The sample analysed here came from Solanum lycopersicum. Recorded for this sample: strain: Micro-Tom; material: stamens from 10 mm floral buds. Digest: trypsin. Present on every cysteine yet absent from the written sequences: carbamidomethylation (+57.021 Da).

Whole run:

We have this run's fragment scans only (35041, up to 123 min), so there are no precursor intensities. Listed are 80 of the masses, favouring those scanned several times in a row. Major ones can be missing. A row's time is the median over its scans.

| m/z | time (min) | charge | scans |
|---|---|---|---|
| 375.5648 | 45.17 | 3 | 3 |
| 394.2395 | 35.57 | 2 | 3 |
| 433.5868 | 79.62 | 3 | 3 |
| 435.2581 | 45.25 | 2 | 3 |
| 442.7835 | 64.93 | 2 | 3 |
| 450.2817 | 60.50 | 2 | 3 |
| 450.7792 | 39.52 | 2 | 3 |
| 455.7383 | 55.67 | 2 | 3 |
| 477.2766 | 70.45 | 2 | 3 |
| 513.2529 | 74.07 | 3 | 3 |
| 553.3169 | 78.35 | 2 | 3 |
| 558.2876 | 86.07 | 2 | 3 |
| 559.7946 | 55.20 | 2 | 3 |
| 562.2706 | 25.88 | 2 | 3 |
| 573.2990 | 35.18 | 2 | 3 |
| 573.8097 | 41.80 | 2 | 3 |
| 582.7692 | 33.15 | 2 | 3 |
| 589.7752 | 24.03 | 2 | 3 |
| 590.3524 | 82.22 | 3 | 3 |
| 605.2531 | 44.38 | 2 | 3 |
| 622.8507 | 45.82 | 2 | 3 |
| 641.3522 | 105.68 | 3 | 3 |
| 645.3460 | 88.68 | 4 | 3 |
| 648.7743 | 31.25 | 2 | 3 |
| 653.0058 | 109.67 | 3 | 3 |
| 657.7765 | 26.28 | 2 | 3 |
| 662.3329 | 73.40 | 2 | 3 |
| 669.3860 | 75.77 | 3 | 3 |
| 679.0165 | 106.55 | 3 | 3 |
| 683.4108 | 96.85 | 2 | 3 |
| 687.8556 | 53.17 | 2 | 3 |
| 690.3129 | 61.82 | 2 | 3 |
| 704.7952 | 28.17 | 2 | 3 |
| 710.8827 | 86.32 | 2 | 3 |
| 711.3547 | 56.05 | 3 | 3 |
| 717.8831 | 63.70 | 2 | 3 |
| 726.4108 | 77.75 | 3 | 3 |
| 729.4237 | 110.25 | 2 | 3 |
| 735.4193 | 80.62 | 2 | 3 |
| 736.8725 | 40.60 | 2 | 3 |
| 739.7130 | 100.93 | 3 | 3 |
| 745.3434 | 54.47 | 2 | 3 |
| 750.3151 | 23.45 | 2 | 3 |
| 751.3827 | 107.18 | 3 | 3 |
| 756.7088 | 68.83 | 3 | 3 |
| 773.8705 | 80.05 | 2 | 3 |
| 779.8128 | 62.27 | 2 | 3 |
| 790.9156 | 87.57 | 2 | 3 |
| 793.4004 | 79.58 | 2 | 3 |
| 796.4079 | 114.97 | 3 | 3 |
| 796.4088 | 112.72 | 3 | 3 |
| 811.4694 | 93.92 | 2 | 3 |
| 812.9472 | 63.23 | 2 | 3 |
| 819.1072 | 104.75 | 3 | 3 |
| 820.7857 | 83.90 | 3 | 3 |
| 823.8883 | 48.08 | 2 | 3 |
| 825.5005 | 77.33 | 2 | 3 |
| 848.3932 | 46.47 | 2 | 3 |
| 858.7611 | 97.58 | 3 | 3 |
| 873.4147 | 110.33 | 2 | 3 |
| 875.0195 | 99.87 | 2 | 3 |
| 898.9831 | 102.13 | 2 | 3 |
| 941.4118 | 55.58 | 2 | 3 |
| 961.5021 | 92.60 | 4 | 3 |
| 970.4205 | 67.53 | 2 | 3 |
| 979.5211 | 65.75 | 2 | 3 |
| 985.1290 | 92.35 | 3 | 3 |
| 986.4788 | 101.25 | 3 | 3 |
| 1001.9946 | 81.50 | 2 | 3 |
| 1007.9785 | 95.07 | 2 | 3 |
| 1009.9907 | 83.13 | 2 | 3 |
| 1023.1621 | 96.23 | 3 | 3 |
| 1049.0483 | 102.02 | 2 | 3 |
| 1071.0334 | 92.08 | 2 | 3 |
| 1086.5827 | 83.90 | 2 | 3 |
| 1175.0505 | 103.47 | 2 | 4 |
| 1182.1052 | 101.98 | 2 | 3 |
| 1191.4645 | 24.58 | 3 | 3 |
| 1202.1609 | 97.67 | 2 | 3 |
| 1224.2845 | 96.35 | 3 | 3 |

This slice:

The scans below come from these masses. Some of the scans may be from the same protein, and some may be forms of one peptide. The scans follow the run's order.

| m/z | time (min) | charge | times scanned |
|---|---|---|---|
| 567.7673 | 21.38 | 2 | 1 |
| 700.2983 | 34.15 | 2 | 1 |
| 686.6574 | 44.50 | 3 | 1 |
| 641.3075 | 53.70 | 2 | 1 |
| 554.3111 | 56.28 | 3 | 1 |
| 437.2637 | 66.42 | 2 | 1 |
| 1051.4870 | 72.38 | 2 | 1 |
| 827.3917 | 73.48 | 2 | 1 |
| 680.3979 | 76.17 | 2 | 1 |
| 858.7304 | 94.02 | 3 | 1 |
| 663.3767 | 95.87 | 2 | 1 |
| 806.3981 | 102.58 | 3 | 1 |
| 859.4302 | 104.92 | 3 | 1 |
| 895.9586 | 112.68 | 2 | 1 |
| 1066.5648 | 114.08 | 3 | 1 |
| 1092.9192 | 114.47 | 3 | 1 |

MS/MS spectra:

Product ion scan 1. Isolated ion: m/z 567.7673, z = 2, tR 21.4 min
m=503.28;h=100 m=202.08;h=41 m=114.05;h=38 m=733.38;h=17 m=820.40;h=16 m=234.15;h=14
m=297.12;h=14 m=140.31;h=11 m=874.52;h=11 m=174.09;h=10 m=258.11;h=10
Peak annotations: 234.15 is y(2) | 503.28 is y(5) | 733.38 is y(7) | 820.40 is y(8) | 114.05 is b(1) | 297.12 is b(3)-H2O | 174.09 is int(SN-CO) | 202.08 is int(SN)
Leading candidate: [Acetyl]-ASNSTEPTASK
P(correct): 99%
Also possible: none in contention

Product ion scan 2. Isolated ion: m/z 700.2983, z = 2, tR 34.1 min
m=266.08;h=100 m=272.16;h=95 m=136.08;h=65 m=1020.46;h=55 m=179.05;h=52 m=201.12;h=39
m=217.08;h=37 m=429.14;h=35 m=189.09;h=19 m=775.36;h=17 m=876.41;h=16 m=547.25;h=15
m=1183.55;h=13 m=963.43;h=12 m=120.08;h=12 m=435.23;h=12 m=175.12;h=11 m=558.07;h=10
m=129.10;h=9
Peak annotations: 175.12 is y(1) | 547.25 is y(4) | 775.36 is y(6) | 876.41 is y(7) | 1020.46 is y(9) | 217.08 is b(2) | 189.09 is a(2) | 136.08 is imm(Y)
Leading candidate: SEYGSTLDDEQR
P(correct): 90%
Also possible: none in contention

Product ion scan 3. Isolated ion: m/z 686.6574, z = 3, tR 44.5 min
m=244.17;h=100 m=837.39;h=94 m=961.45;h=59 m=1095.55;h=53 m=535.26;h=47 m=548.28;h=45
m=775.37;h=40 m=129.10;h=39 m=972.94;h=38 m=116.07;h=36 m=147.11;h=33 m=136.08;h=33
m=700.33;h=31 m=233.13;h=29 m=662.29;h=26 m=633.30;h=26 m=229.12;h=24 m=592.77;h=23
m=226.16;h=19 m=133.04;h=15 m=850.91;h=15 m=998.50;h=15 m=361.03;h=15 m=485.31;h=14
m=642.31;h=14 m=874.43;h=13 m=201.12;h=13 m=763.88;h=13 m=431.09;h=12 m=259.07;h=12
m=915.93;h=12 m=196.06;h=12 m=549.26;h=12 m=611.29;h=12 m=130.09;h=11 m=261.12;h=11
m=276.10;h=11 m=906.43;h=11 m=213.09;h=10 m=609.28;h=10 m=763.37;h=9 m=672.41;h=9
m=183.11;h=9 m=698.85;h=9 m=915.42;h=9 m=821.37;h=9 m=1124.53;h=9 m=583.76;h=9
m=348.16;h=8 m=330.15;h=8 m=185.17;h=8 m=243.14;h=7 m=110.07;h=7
Peak annotations: 147.11 is y(1) | 244.17 is y(2) | 662.29 is y(5) | 775.37 is y(6) | 874.43 is y(7) | 961.45 is y(8) | 1124.53 is y(9) | 611.29 is y(10)²⁺ | 850.91 is y(14)²⁺ | 915.42 is y(15)²⁺ | 972.94 is y(16)²⁺ | 229.12 is b(2) | 700.33 is b(6) | 837.39 is b(7) | 549.26 is b(9)²⁺ | 592.77 is b(10)²⁺ | 642.31 is b(11)²⁺ | 698.85 is b(12)²⁺ | 763.37 is b(13)²⁺ | 129.10 is y(1)-H2O | 130.09 is y(1)-NH3 | 226.16 is y(2)-H2O | 906.43 is y(15)-H2O²⁺ | 583.76 is b(10)-H2O²⁺ | 633.30 is b(11)-H2O²⁺ | 201.12 is a(2) | 233.13 is int(PY-CO) | 243.14 is int(IE) | 261.12 is int(PY) | 110.07 is imm(H) | 133.04 is imm(C(cam)) | 136.08 is imm(Y) | 915.93 is y(15)²⁺ M+1
Leading candidate: LDEGERHPYSVIECEPK
P(correct): 99%
Also possible: none in contention

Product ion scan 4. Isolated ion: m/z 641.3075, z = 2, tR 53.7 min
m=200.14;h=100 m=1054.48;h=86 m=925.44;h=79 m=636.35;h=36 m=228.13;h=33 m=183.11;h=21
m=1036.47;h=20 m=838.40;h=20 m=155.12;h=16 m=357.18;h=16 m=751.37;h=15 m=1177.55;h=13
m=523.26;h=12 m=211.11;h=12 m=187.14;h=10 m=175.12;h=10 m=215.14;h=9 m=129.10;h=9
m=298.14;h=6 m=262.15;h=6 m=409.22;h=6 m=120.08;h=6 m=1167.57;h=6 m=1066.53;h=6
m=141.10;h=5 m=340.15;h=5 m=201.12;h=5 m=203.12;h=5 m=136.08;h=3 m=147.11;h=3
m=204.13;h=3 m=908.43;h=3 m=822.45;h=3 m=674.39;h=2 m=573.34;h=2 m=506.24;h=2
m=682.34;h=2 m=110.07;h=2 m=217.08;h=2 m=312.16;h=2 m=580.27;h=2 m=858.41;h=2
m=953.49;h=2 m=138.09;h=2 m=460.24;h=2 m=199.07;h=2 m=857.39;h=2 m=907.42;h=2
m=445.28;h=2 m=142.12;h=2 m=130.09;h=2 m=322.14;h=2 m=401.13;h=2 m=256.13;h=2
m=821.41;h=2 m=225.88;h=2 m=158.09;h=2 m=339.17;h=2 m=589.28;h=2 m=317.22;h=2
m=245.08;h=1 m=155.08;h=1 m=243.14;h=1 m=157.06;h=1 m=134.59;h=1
Peak annotations: 175.12 is y(1) | 262.15 is y(2) | 409.22 is y(3) | 523.26 is y(4) | 636.35 is y(5) | 751.37 is y(6) | 838.40 is y(7) | 925.44 is y(8) | 1054.48 is y(9) | 1167.57 is y(10) | 228.13 is b(2) | 357.18 is b(3) | 158.09 is y(1)-NH3 | 506.24 is y(4)-NH3 | 907.42 is y(8)-H2O | 1036.47 is y(9)-H2O | 211.11 is b(2)-NH3 | 339.17 is b(3)-H2O | 340.15 is b(3)-NH3 | 200.14 is a(2) | 199.07 is int(ES-H2O) | 215.14 is int(LE-CO) | 217.08 is int(ES) | 243.14 is int(LE) | 120.08 is imm(F)
Leading candidate: NLESSDLNFSR
P(correct): 99%
Also possible: none in contention

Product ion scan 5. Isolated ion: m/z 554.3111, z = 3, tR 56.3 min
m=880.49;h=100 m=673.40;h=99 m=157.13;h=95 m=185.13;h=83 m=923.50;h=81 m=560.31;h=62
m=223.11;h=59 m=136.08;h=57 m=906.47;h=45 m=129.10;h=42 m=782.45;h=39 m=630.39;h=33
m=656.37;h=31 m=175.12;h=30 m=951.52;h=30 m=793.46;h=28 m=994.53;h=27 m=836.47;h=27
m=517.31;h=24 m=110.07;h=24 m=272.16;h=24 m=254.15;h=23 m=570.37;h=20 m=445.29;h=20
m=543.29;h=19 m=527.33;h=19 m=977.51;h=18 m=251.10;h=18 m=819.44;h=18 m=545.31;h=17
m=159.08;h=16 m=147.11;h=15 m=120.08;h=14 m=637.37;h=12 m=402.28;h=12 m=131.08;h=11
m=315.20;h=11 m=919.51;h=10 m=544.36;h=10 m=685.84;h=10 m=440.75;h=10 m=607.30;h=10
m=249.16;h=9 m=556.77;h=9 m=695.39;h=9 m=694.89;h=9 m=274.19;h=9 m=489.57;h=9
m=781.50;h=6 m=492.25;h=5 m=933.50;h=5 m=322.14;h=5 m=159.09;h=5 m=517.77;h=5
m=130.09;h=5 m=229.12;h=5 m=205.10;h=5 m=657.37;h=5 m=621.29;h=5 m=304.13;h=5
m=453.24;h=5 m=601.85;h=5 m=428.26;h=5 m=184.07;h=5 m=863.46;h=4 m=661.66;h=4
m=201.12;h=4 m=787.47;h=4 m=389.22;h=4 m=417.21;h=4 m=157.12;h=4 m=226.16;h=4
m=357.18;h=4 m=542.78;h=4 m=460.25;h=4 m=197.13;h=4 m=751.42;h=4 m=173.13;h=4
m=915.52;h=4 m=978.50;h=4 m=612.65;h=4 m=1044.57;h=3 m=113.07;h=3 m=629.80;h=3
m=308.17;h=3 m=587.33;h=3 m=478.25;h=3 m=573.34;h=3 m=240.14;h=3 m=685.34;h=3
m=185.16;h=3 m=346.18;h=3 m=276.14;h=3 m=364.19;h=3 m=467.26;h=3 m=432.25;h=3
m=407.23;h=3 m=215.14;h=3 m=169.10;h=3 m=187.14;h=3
Peak annotations: 175.12 is y(1) | 570.37 is y(5) | 782.45 is y(7) | 919.51 is y(8) | 460.25 is y(8)²⁺ | 545.31 is y(10)²⁺ | 601.85 is y(11)²⁺ | 637.37 is y(12)²⁺ | 694.89 is y(13)²⁺ | 159.08 is b(2) | 272.16 is b(3) | 254.15 is b(3)-H2O | 131.08 is a(2) | 110.07 is imm(H) | 695.39 is y(13)²⁺ M+1
Leading candidate: GTLDAIGLHPDGPIKR selected as M+1
P(correct): 99%
Also possible: none in contention

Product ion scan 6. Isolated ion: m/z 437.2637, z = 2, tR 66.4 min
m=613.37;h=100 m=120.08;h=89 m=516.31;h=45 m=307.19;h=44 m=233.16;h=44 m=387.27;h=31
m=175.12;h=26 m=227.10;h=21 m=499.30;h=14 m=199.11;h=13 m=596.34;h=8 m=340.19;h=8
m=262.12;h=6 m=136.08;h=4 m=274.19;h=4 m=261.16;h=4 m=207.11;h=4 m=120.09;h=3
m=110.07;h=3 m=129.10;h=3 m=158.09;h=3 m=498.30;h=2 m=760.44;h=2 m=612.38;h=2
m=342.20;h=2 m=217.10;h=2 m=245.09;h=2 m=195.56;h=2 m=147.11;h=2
Peak annotations: 175.12 is y(1) | 274.19 is y(2) | 387.27 is y(3) | 516.31 is y(4) | 613.37 is y(5) | 307.19 is y(5)²⁺ | 760.44 is y(6) | 261.16 is b(2) | 158.09 is y(1)-NH3 | 498.30 is y(4)-H2O | 596.34 is y(5)-NH3 | 233.16 is a(2) | 199.11 is int(PE-CO) | 227.10 is int(PE) | 340.19 is int(PEI) | 342.20 is int(EIV) | 120.08 is imm(F)
Leading candidate: LFPEIVR
P(correct): 99%
Also possible: none in contention

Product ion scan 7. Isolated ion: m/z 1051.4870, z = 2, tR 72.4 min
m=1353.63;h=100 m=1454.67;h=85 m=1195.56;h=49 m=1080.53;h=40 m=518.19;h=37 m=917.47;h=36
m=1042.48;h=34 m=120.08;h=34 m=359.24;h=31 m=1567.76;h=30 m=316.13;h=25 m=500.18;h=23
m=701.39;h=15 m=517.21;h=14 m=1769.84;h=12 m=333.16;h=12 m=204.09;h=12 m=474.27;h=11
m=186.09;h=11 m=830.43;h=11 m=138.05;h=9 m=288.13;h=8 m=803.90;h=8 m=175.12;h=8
Peak annotations: 175.12 is y(1) | 359.24 is y(3) | 474.27 is y(4) | 701.39 is y(7) | 830.43 is y(8) | 917.47 is y(9) | 1080.53 is y(10) | 1195.56 is y(11) | 1353.63 is y(13) | 1454.67 is y(14) | 1567.76 is y(15) | 186.09 is b(2) | 333.16 is b(3) | 316.13 is b(3)-NH3 | 517.21 is b(5)-H2O | 518.19 is b(5)-NH3 | 1042.48 is parent-H2O²⁺ | 120.08 is imm(F)
Leading candidate: QGFSDLTGTDYSEGAVDLAR
P(correct): 99%
Also possible: none in contention

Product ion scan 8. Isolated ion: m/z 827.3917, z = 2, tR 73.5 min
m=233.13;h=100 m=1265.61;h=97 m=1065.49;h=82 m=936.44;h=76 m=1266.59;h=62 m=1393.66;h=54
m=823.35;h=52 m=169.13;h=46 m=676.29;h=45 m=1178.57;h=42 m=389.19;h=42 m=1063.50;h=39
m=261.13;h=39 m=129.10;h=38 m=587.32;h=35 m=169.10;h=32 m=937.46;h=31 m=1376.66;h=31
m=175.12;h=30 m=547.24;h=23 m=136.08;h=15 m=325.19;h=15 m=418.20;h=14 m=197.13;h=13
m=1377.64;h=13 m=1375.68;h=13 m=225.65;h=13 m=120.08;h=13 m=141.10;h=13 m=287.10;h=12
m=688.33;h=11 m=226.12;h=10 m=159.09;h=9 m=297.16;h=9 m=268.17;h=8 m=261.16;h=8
Peak annotations: 175.12 is y(1) | 418.20 is y(3) | 547.24 is y(4) | 676.29 is y(5) | 823.35 is y(6) | 936.44 is y(7) | 1065.49 is y(8) | 1178.57 is y(9) | 1265.61 is y(10) | 1393.66 is y(11) | 261.13 is b(2) | 389.19 is b(3) | 1376.66 is y(11)-NH3 | 688.33 is y(11)-H2O²⁺ | 197.13 is b(2)-CH4SO | 325.19 is b(3)-CH4SO | 233.13 is a(2) | 120.08 is imm(F)
Leading candidate: M[Oxidation]LQSLELFEENER
P(correct): 99%
Also possible: none in contention

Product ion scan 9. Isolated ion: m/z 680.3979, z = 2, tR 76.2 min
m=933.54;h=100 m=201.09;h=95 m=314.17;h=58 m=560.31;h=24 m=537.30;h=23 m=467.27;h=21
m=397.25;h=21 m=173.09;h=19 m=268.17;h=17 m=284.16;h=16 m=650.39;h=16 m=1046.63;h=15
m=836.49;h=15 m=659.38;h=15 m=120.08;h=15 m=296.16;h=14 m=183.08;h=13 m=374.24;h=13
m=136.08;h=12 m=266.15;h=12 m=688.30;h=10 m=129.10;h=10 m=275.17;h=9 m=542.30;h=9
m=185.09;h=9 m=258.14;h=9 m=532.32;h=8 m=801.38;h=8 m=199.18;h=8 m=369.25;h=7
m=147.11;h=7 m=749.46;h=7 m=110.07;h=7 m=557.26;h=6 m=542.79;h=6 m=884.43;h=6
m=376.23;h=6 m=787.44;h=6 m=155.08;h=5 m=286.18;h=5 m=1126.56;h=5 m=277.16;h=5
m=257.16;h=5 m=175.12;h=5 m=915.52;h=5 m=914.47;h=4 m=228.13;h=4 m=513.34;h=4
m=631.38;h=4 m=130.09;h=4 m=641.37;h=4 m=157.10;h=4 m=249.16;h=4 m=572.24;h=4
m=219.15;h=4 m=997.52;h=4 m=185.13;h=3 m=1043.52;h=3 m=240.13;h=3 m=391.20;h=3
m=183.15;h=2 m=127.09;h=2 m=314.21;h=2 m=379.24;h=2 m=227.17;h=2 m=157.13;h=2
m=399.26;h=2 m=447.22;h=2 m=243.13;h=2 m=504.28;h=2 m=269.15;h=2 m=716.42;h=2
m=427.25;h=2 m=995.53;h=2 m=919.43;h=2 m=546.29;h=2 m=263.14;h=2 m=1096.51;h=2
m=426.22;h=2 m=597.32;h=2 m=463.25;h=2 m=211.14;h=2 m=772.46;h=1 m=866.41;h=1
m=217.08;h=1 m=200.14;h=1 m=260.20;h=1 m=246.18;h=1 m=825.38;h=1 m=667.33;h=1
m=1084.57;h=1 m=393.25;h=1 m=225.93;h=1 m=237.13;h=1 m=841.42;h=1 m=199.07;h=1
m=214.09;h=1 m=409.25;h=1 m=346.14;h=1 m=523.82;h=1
Peak annotations: 147.11 is y(1) | 275.17 is y(2) | 374.24 is y(3) | 537.30 is y(4) | 650.39 is y(5) | 749.46 is y(6) | 836.49 is y(7) | 933.54 is y(8) | 467.27 is y(8)²⁺ | 1046.63 is y(9) | 523.82 is y(9)²⁺ | 201.09 is b(2) | 314.17 is b(3) | 427.25 is b(4) | 129.10 is y(1)-H2O | 130.09 is y(1)-NH3 | 257.16 is y(2)-H2O | 258.14 is y(2)-NH3 | 915.52 is y(8)-H2O | 183.08 is b(2)-H2O | 296.16 is b(3)-H2O | 409.25 is b(4)-H2O | 173.09 is a(2) | 286.18 is a(3) | 399.26 is a(4) | 157.10 is int(PS-CO) | 157.13 is int(AI-CO) | 183.15 is int(LP-CO) | 185.09 is int(PS) | 185.13 is int(AI) | 199.18 is int(IL-CO) | 200.14 is int(VQ-CO) | 211.14 is int(LP) | 227.17 is int(IL) | 228.13 is int(VQ) | 249.16 is int(IY-CO) | 263.14 is int(YV) | 266.15 is int(PSV-H2O) | 277.16 is int(IY) | 284.16 is int(PSV) | 376.23 is int(VIY) | 391.20 is int(YVQ) | 397.25 is int(LPSV) | 463.25 is int(SVIY) | 504.28 is int(IYVQ) | 560.31 is int(PSVIY) | 659.38 is int(PSVIYV) | 136.08 is imm(Y)
Leading candidate: EAILPSVIYVQK
P(correct): 99%
Also possible: none in contention
Apparently also in the isolation window: FVVHNASELEILMMHNR, 3+, precursor 680.68. Ions: 175.12 is y(1) | 426.22 is y(3) | 557.26 is y(4) | 597.32 is b(5) | 688.30 is y(5) | 801.38 is y(6) | 884.43 is b(8) | 914.47 is y(7) | 997.52 is b(9) | 1043.52 is y(8) | 1126.56 is b(10)

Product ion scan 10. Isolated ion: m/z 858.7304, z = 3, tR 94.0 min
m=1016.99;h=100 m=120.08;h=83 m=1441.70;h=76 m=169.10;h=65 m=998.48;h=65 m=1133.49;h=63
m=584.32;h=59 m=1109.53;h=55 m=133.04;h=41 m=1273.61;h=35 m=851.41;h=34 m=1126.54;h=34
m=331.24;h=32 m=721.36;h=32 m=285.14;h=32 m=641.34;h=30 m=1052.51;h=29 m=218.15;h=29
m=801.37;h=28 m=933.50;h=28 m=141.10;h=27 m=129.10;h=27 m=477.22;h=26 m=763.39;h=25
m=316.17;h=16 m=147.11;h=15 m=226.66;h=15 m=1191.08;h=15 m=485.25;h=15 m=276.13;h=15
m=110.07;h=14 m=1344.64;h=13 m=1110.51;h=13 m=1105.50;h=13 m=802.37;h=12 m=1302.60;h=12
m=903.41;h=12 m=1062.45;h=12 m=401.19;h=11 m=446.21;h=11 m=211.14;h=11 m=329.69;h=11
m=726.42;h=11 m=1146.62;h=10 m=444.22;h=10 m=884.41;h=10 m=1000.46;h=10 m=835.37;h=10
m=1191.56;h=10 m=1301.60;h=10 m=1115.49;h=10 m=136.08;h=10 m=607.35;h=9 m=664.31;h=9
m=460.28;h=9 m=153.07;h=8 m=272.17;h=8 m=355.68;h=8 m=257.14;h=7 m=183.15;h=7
Peak annotations: 147.11 is y(1) | 218.15 is y(2) | 331.24 is y(3) | 460.28 is y(4) | 607.35 is y(5) | 851.41 is y(7) | 998.48 is y(8) | 1126.54 is y(9) | 1273.61 is y(10) | 1344.64 is y(11) | 1441.70 is y(12) | 721.36 is y(12)²⁺ | 285.14 is b(2) | 485.25 is b(4) | 584.32 is b(5) | 641.34 is b(6) | 801.37 is b(7) | 401.19 is b(7)²⁺ | 1062.45 is b(9) | 1133.49 is b(10) | 129.10 is y(1)-H2O | 1109.53 is y(9)-NH3 | 664.31 is y(11)-NH3²⁺ | 884.41 is b(8)-H2O | 1115.49 is b(10)-H2O | 257.14 is a(2) | 141.10 is int(AP-CO) | 169.10 is int(AP) | 276.13 is int(FQ) | 316.17 is int(PAF) | 444.22 is int(PAFQ) | 110.07 is imm(H) | 120.08 is imm(F) | 133.04 is imm(C(cam))
Leading candidate: HFSLVGCTCAPAFQFEDFELAK
P(correct): 99%
Also possible: none in contention

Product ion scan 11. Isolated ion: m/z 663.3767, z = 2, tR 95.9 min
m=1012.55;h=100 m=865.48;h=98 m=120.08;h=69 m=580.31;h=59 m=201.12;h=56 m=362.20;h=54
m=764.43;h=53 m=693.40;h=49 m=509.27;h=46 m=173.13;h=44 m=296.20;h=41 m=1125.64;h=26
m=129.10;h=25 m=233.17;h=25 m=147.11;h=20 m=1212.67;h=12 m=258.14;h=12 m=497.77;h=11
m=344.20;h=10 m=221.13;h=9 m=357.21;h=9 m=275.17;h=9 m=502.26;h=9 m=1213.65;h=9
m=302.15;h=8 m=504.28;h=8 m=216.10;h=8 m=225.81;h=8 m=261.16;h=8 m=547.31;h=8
Peak annotations: 147.11 is y(1) | 275.17 is y(2) | 362.20 is y(3) | 509.27 is y(4) | 580.31 is y(5) | 693.40 is y(6) | 764.43 is y(7) | 865.48 is y(8) | 1012.55 is y(9) | 1125.64 is y(10) | 1212.67 is y(11) | 201.12 is b(2) | 129.10 is y(1)-H2O | 258.14 is y(2)-NH3 | 344.20 is y(3)-H2O | 497.77 is y(9)-H2O²⁺ | 296.20 is b(3)-H2O | 173.13 is a(2) | 216.10 is int(SQ) | 233.17 is int(IF-CO) | 261.16 is int(IF) | 357.21 is int(TALA) | 120.08 is imm(F)
Leading candidate: LSIFTALAFSQK
P(correct): 99%
Also possible: none in contention

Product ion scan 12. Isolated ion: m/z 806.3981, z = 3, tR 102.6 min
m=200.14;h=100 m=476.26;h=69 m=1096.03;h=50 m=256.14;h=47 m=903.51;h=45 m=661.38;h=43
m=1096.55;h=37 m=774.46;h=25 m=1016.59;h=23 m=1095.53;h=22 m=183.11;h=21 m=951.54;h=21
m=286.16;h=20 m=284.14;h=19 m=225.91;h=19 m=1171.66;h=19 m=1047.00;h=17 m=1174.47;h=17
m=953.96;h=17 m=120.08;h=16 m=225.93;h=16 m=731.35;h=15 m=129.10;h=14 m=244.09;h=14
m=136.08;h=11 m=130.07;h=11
Peak annotations: 476.26 is y(4) | 661.38 is y(6) | 774.46 is y(7) | 903.51 is y(8) | 1016.59 is y(9) | 953.96 is y(16)²⁺ | 1047.00 is y(17)²⁺ | 1095.53 is y(18)²⁺ | 200.14 is a(2) | 256.14 is int(PW-CO) | 284.14 is int(PW) | 120.08 is imm(F) | 1096.03 is y(18)²⁺ M+1
Leading candidate: NLPWECTEEELIELGKPFGR
P(correct): 90%
Also possible: none in contention

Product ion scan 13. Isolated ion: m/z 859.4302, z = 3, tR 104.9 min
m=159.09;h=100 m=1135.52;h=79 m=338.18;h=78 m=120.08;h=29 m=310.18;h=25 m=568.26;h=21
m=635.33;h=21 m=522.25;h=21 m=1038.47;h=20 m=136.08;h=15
Peak annotations: 310.18 is y(2) | 1135.52 is b(9) | 120.08 is imm(F) | 136.08 is imm(Y) | 159.09 is imm(W)
Leading candidate: WAELLNTFCTTGKLELELM[Oxidation]YK
P(correct): 50%
Also possible: ILSVLGNLSEEVWPGCADLPDYK selected as M+1 15%
The fragments do not clearly separate these candidates.

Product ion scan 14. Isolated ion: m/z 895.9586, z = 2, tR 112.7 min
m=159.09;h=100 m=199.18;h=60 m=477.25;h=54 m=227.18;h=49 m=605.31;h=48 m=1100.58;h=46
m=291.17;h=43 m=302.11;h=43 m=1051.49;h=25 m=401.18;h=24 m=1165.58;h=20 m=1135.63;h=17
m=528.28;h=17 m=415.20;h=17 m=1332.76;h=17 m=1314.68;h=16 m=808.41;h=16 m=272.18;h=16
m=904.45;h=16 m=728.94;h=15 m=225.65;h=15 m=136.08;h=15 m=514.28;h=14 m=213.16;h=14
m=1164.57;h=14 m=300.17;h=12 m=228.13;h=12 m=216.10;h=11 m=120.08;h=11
Peak annotations: 291.17 is y(3) | 477.25 is y(4) | 605.31 is y(5) | 904.45 is y(8) | 1051.49 is y(9) | 1164.57 is y(10) | 227.18 is b(2) | 528.28 is b(4) | 1314.68 is b(11) | 1100.58 is y(10)-CH4SO | 199.18 is a(2) | 213.16 is int(VL) | 272.18 is int(LW-CO) | 300.17 is int(LW) | 302.11 is int(WD) | 401.18 is int(WDV) | 159.09 is imm(W) | 1165.58 is y(10) M+1
Leading candidate: ILWDVLM[Oxidation]DAIQWSGK
P(correct): 99%
Also possible: none in contention

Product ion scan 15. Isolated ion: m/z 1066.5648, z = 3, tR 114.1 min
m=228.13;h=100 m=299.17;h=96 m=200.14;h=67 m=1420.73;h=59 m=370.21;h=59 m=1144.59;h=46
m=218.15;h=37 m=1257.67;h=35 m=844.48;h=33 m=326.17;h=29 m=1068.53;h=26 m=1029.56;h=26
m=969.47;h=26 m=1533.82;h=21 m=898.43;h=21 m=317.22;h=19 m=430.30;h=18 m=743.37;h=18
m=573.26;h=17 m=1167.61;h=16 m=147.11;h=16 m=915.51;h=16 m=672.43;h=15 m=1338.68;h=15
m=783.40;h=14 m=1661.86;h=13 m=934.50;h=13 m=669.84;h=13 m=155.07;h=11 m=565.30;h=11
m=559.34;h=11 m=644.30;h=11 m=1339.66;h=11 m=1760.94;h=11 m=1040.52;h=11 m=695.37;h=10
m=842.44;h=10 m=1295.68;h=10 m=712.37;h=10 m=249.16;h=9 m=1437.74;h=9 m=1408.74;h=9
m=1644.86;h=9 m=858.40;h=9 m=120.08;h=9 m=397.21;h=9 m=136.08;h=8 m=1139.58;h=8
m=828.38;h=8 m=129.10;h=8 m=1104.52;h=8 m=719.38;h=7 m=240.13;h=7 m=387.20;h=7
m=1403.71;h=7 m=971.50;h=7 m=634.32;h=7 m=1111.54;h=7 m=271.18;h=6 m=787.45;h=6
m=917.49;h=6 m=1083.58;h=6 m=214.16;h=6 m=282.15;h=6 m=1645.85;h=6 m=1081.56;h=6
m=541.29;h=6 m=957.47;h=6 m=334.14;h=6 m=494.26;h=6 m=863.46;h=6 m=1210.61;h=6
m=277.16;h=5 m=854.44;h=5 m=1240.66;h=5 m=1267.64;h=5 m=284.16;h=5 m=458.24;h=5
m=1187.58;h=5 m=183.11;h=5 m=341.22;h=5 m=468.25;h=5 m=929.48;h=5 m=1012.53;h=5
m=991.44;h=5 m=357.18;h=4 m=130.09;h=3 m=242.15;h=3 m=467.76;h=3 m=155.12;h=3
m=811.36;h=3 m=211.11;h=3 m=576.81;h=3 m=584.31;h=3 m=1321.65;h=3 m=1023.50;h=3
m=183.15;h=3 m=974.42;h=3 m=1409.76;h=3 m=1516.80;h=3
Peak annotations: 147.11 is y(1) | 218.15 is y(2) | 317.22 is y(3) | 430.30 is y(4) | 559.34 is y(5) | 672.43 is y(6) | 787.45 is y(7) | 844.48 is y(8) | 915.51 is y(9) | 1029.56 is y(10) | 1144.59 is y(11) | 1257.67 is y(12) | 1420.73 is y(13) | 1533.82 is y(14) | 1661.86 is y(15) | 1760.94 is y(16) | 228.13 is b(2) | 299.17 is b(3) | 370.21 is b(4) | 695.37 is b(7) | 863.46 is b(9) | 934.50 is b(10) | 1081.56 is b(11) | 1267.64 is b(13) | 1338.68 is b(14) | 1437.74 is b(15) | 129.10 is y(1)-H2O | 130.09 is y(1)-NH3 | 1012.53 is y(10)-NH3 | 1403.71 is y(13)-NH3 | 1516.80 is y(14)-NH3 | 211.11 is b(2)-NH3 | 282.15 is b(3)-NH3 | 1321.65 is b(14)-NH3 | 200.14 is a(2) | 271.18 is a(3) | 214.16 is int(QI-CO) | 240.13 is int(AAP) | 242.15 is int(QI) | 249.16 is int(IY-CO) | 277.16 is int(IY) | 326.17 is int(PLD) | 334.14 is int(FAD) | 341.22 is int(VQI) | 387.20 is int(PAAF) | 397.21 is int(APLD) | 458.24 is int(PAAFA) | 494.26 is int(PLDPA) | 565.30 is int(PLDPAA) | 573.26 is int(PAAFAD) | 120.08 is imm(F) | 136.08 is imm(Y)
Leading candidate: NIAAPLDPAAFADAVVQIYLDNAGDLELVAK
P(correct): 99%
Also possible: none in contention

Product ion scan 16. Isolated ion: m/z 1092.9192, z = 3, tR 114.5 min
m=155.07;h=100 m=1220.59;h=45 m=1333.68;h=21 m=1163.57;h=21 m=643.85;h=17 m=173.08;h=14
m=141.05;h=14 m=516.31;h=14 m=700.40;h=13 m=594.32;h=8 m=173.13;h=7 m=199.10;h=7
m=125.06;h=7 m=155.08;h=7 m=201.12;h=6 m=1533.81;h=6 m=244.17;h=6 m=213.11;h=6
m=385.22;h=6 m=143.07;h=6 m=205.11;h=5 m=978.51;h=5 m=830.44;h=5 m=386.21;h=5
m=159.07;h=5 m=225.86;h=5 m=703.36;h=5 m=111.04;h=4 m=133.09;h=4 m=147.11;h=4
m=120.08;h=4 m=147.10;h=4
Peak annotations: 147.11 is y(1) | 516.31 is y(4) | 830.44 is y(7) | 1163.57 is y(10) | 1220.59 is y(11) | 1333.68 is y(12) | 1533.81 is y(14) | 201.12 is b(2) | 703.36 is b(7) | 385.22 is y(3)-H2O | 386.21 is y(3)-NH3 | 173.13 is a(2) | 120.08 is imm(F)
Leading candidate: SISTSNINSVIAVLSSAVSLLGGEFNEALQQK
P(correct): 90%
Also possible: none in contention

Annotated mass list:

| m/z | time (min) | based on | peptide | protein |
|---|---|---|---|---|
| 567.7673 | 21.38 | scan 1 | [Acetyl]-ASNSTEPTASK | DUF985 domain-containing protein (A0A3Q7J3Y8) |
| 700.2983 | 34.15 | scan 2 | SEYGSTLDDEQR | Protein-lysine N-methyltransferase LOC101263561 (A0A3Q7FYH6) |
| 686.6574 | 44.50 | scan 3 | LDEGERHPYSVIECEPK | W2 domain-containing protein (A0A3Q7GQR0) |
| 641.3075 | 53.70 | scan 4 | NLESSDLNFSR | W2 domain-containing protein (A0A3Q7GQR0) |
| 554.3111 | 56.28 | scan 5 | GTLDAIGLHPDGPIKR selected as M+1 | Protein-lysine N-methyltransferase LOC101263561 (A0A3Q7FYH6) |
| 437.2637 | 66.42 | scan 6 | LFPEIVR | W2 domain-containing protein (A0A3Q7GQR0) |
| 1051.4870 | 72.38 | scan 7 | QGFSDLTGTDYSEGAVDLAR | Protein-lysine N-methyltransferase LOC101263561 (A0A3Q7FYH6) |
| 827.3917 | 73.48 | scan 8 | M[Oxidation]LQSLELFEENER | W2 domain-containing protein (A0A3Q7GQR0) |
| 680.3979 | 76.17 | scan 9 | EAILPSVIYVQK | W2 domain-containing protein (A0A3Q7GQR0) |
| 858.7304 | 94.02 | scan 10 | HFSLVGCTCAPAFQFEDFELAK | DUF985 domain-containing protein (A0A3Q7J3Y8) |
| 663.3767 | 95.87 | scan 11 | LSIFTALAFSQK | W2 domain-containing protein (A0A3Q7GQR0) |
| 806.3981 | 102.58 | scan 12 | NLPWECTEEELIELGKPFGR | RRM domain-containing protein (A0A3Q7FG64) |
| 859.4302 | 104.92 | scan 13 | WAELLNTFCTTGKLELELM[Oxidation]YK (uncertain) | W2 domain-containing protein (A0A3Q7GQR0), if the peptide is right |
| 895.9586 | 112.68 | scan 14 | ILWDVLM[Oxidation]DAIQWSGK | W2 domain-containing protein (A0A3Q7GQR0) |
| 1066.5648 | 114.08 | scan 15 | NIAAPLDPAAFADAVVQIYLDNAGDLELVAK | W2 domain-containing protein (A0A3Q7GQR0) |
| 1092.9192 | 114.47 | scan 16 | SISTSNINSVIAVLSSAVSLLGGEFNEALQQK | Conserved oligomeric Golgi complex subunit 4 (A0A3Q7HGG2) |

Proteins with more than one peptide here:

- Scans 1 and 10: 2 peptides of DUF985 domain-containing protein (LOC101251550, A0A3Q7J3Y8). These scans cover residues 2-12 and 152-173 of its 196 residues.
- Scans 2, 5 and 7: 3 peptides of Protein-lysine N-methyltransferase LOC101263561 (LOC101263561, A0A3Q7FYH6). These scans cover residues 41-52, 175-194 and 228-243 of its 331 residues.
- Scans 3, 4, 6, 8, 9, 11, 14 and 15: 8 peptides of W2 domain-containing protein (LOC101260819, A0A3Q7GQR0). These scans cover residues 20-61, 83-99, 101-112, 131-143, 146-157, 294-308 and 358-364 of its 411 residues. Scan 13 may belong here too.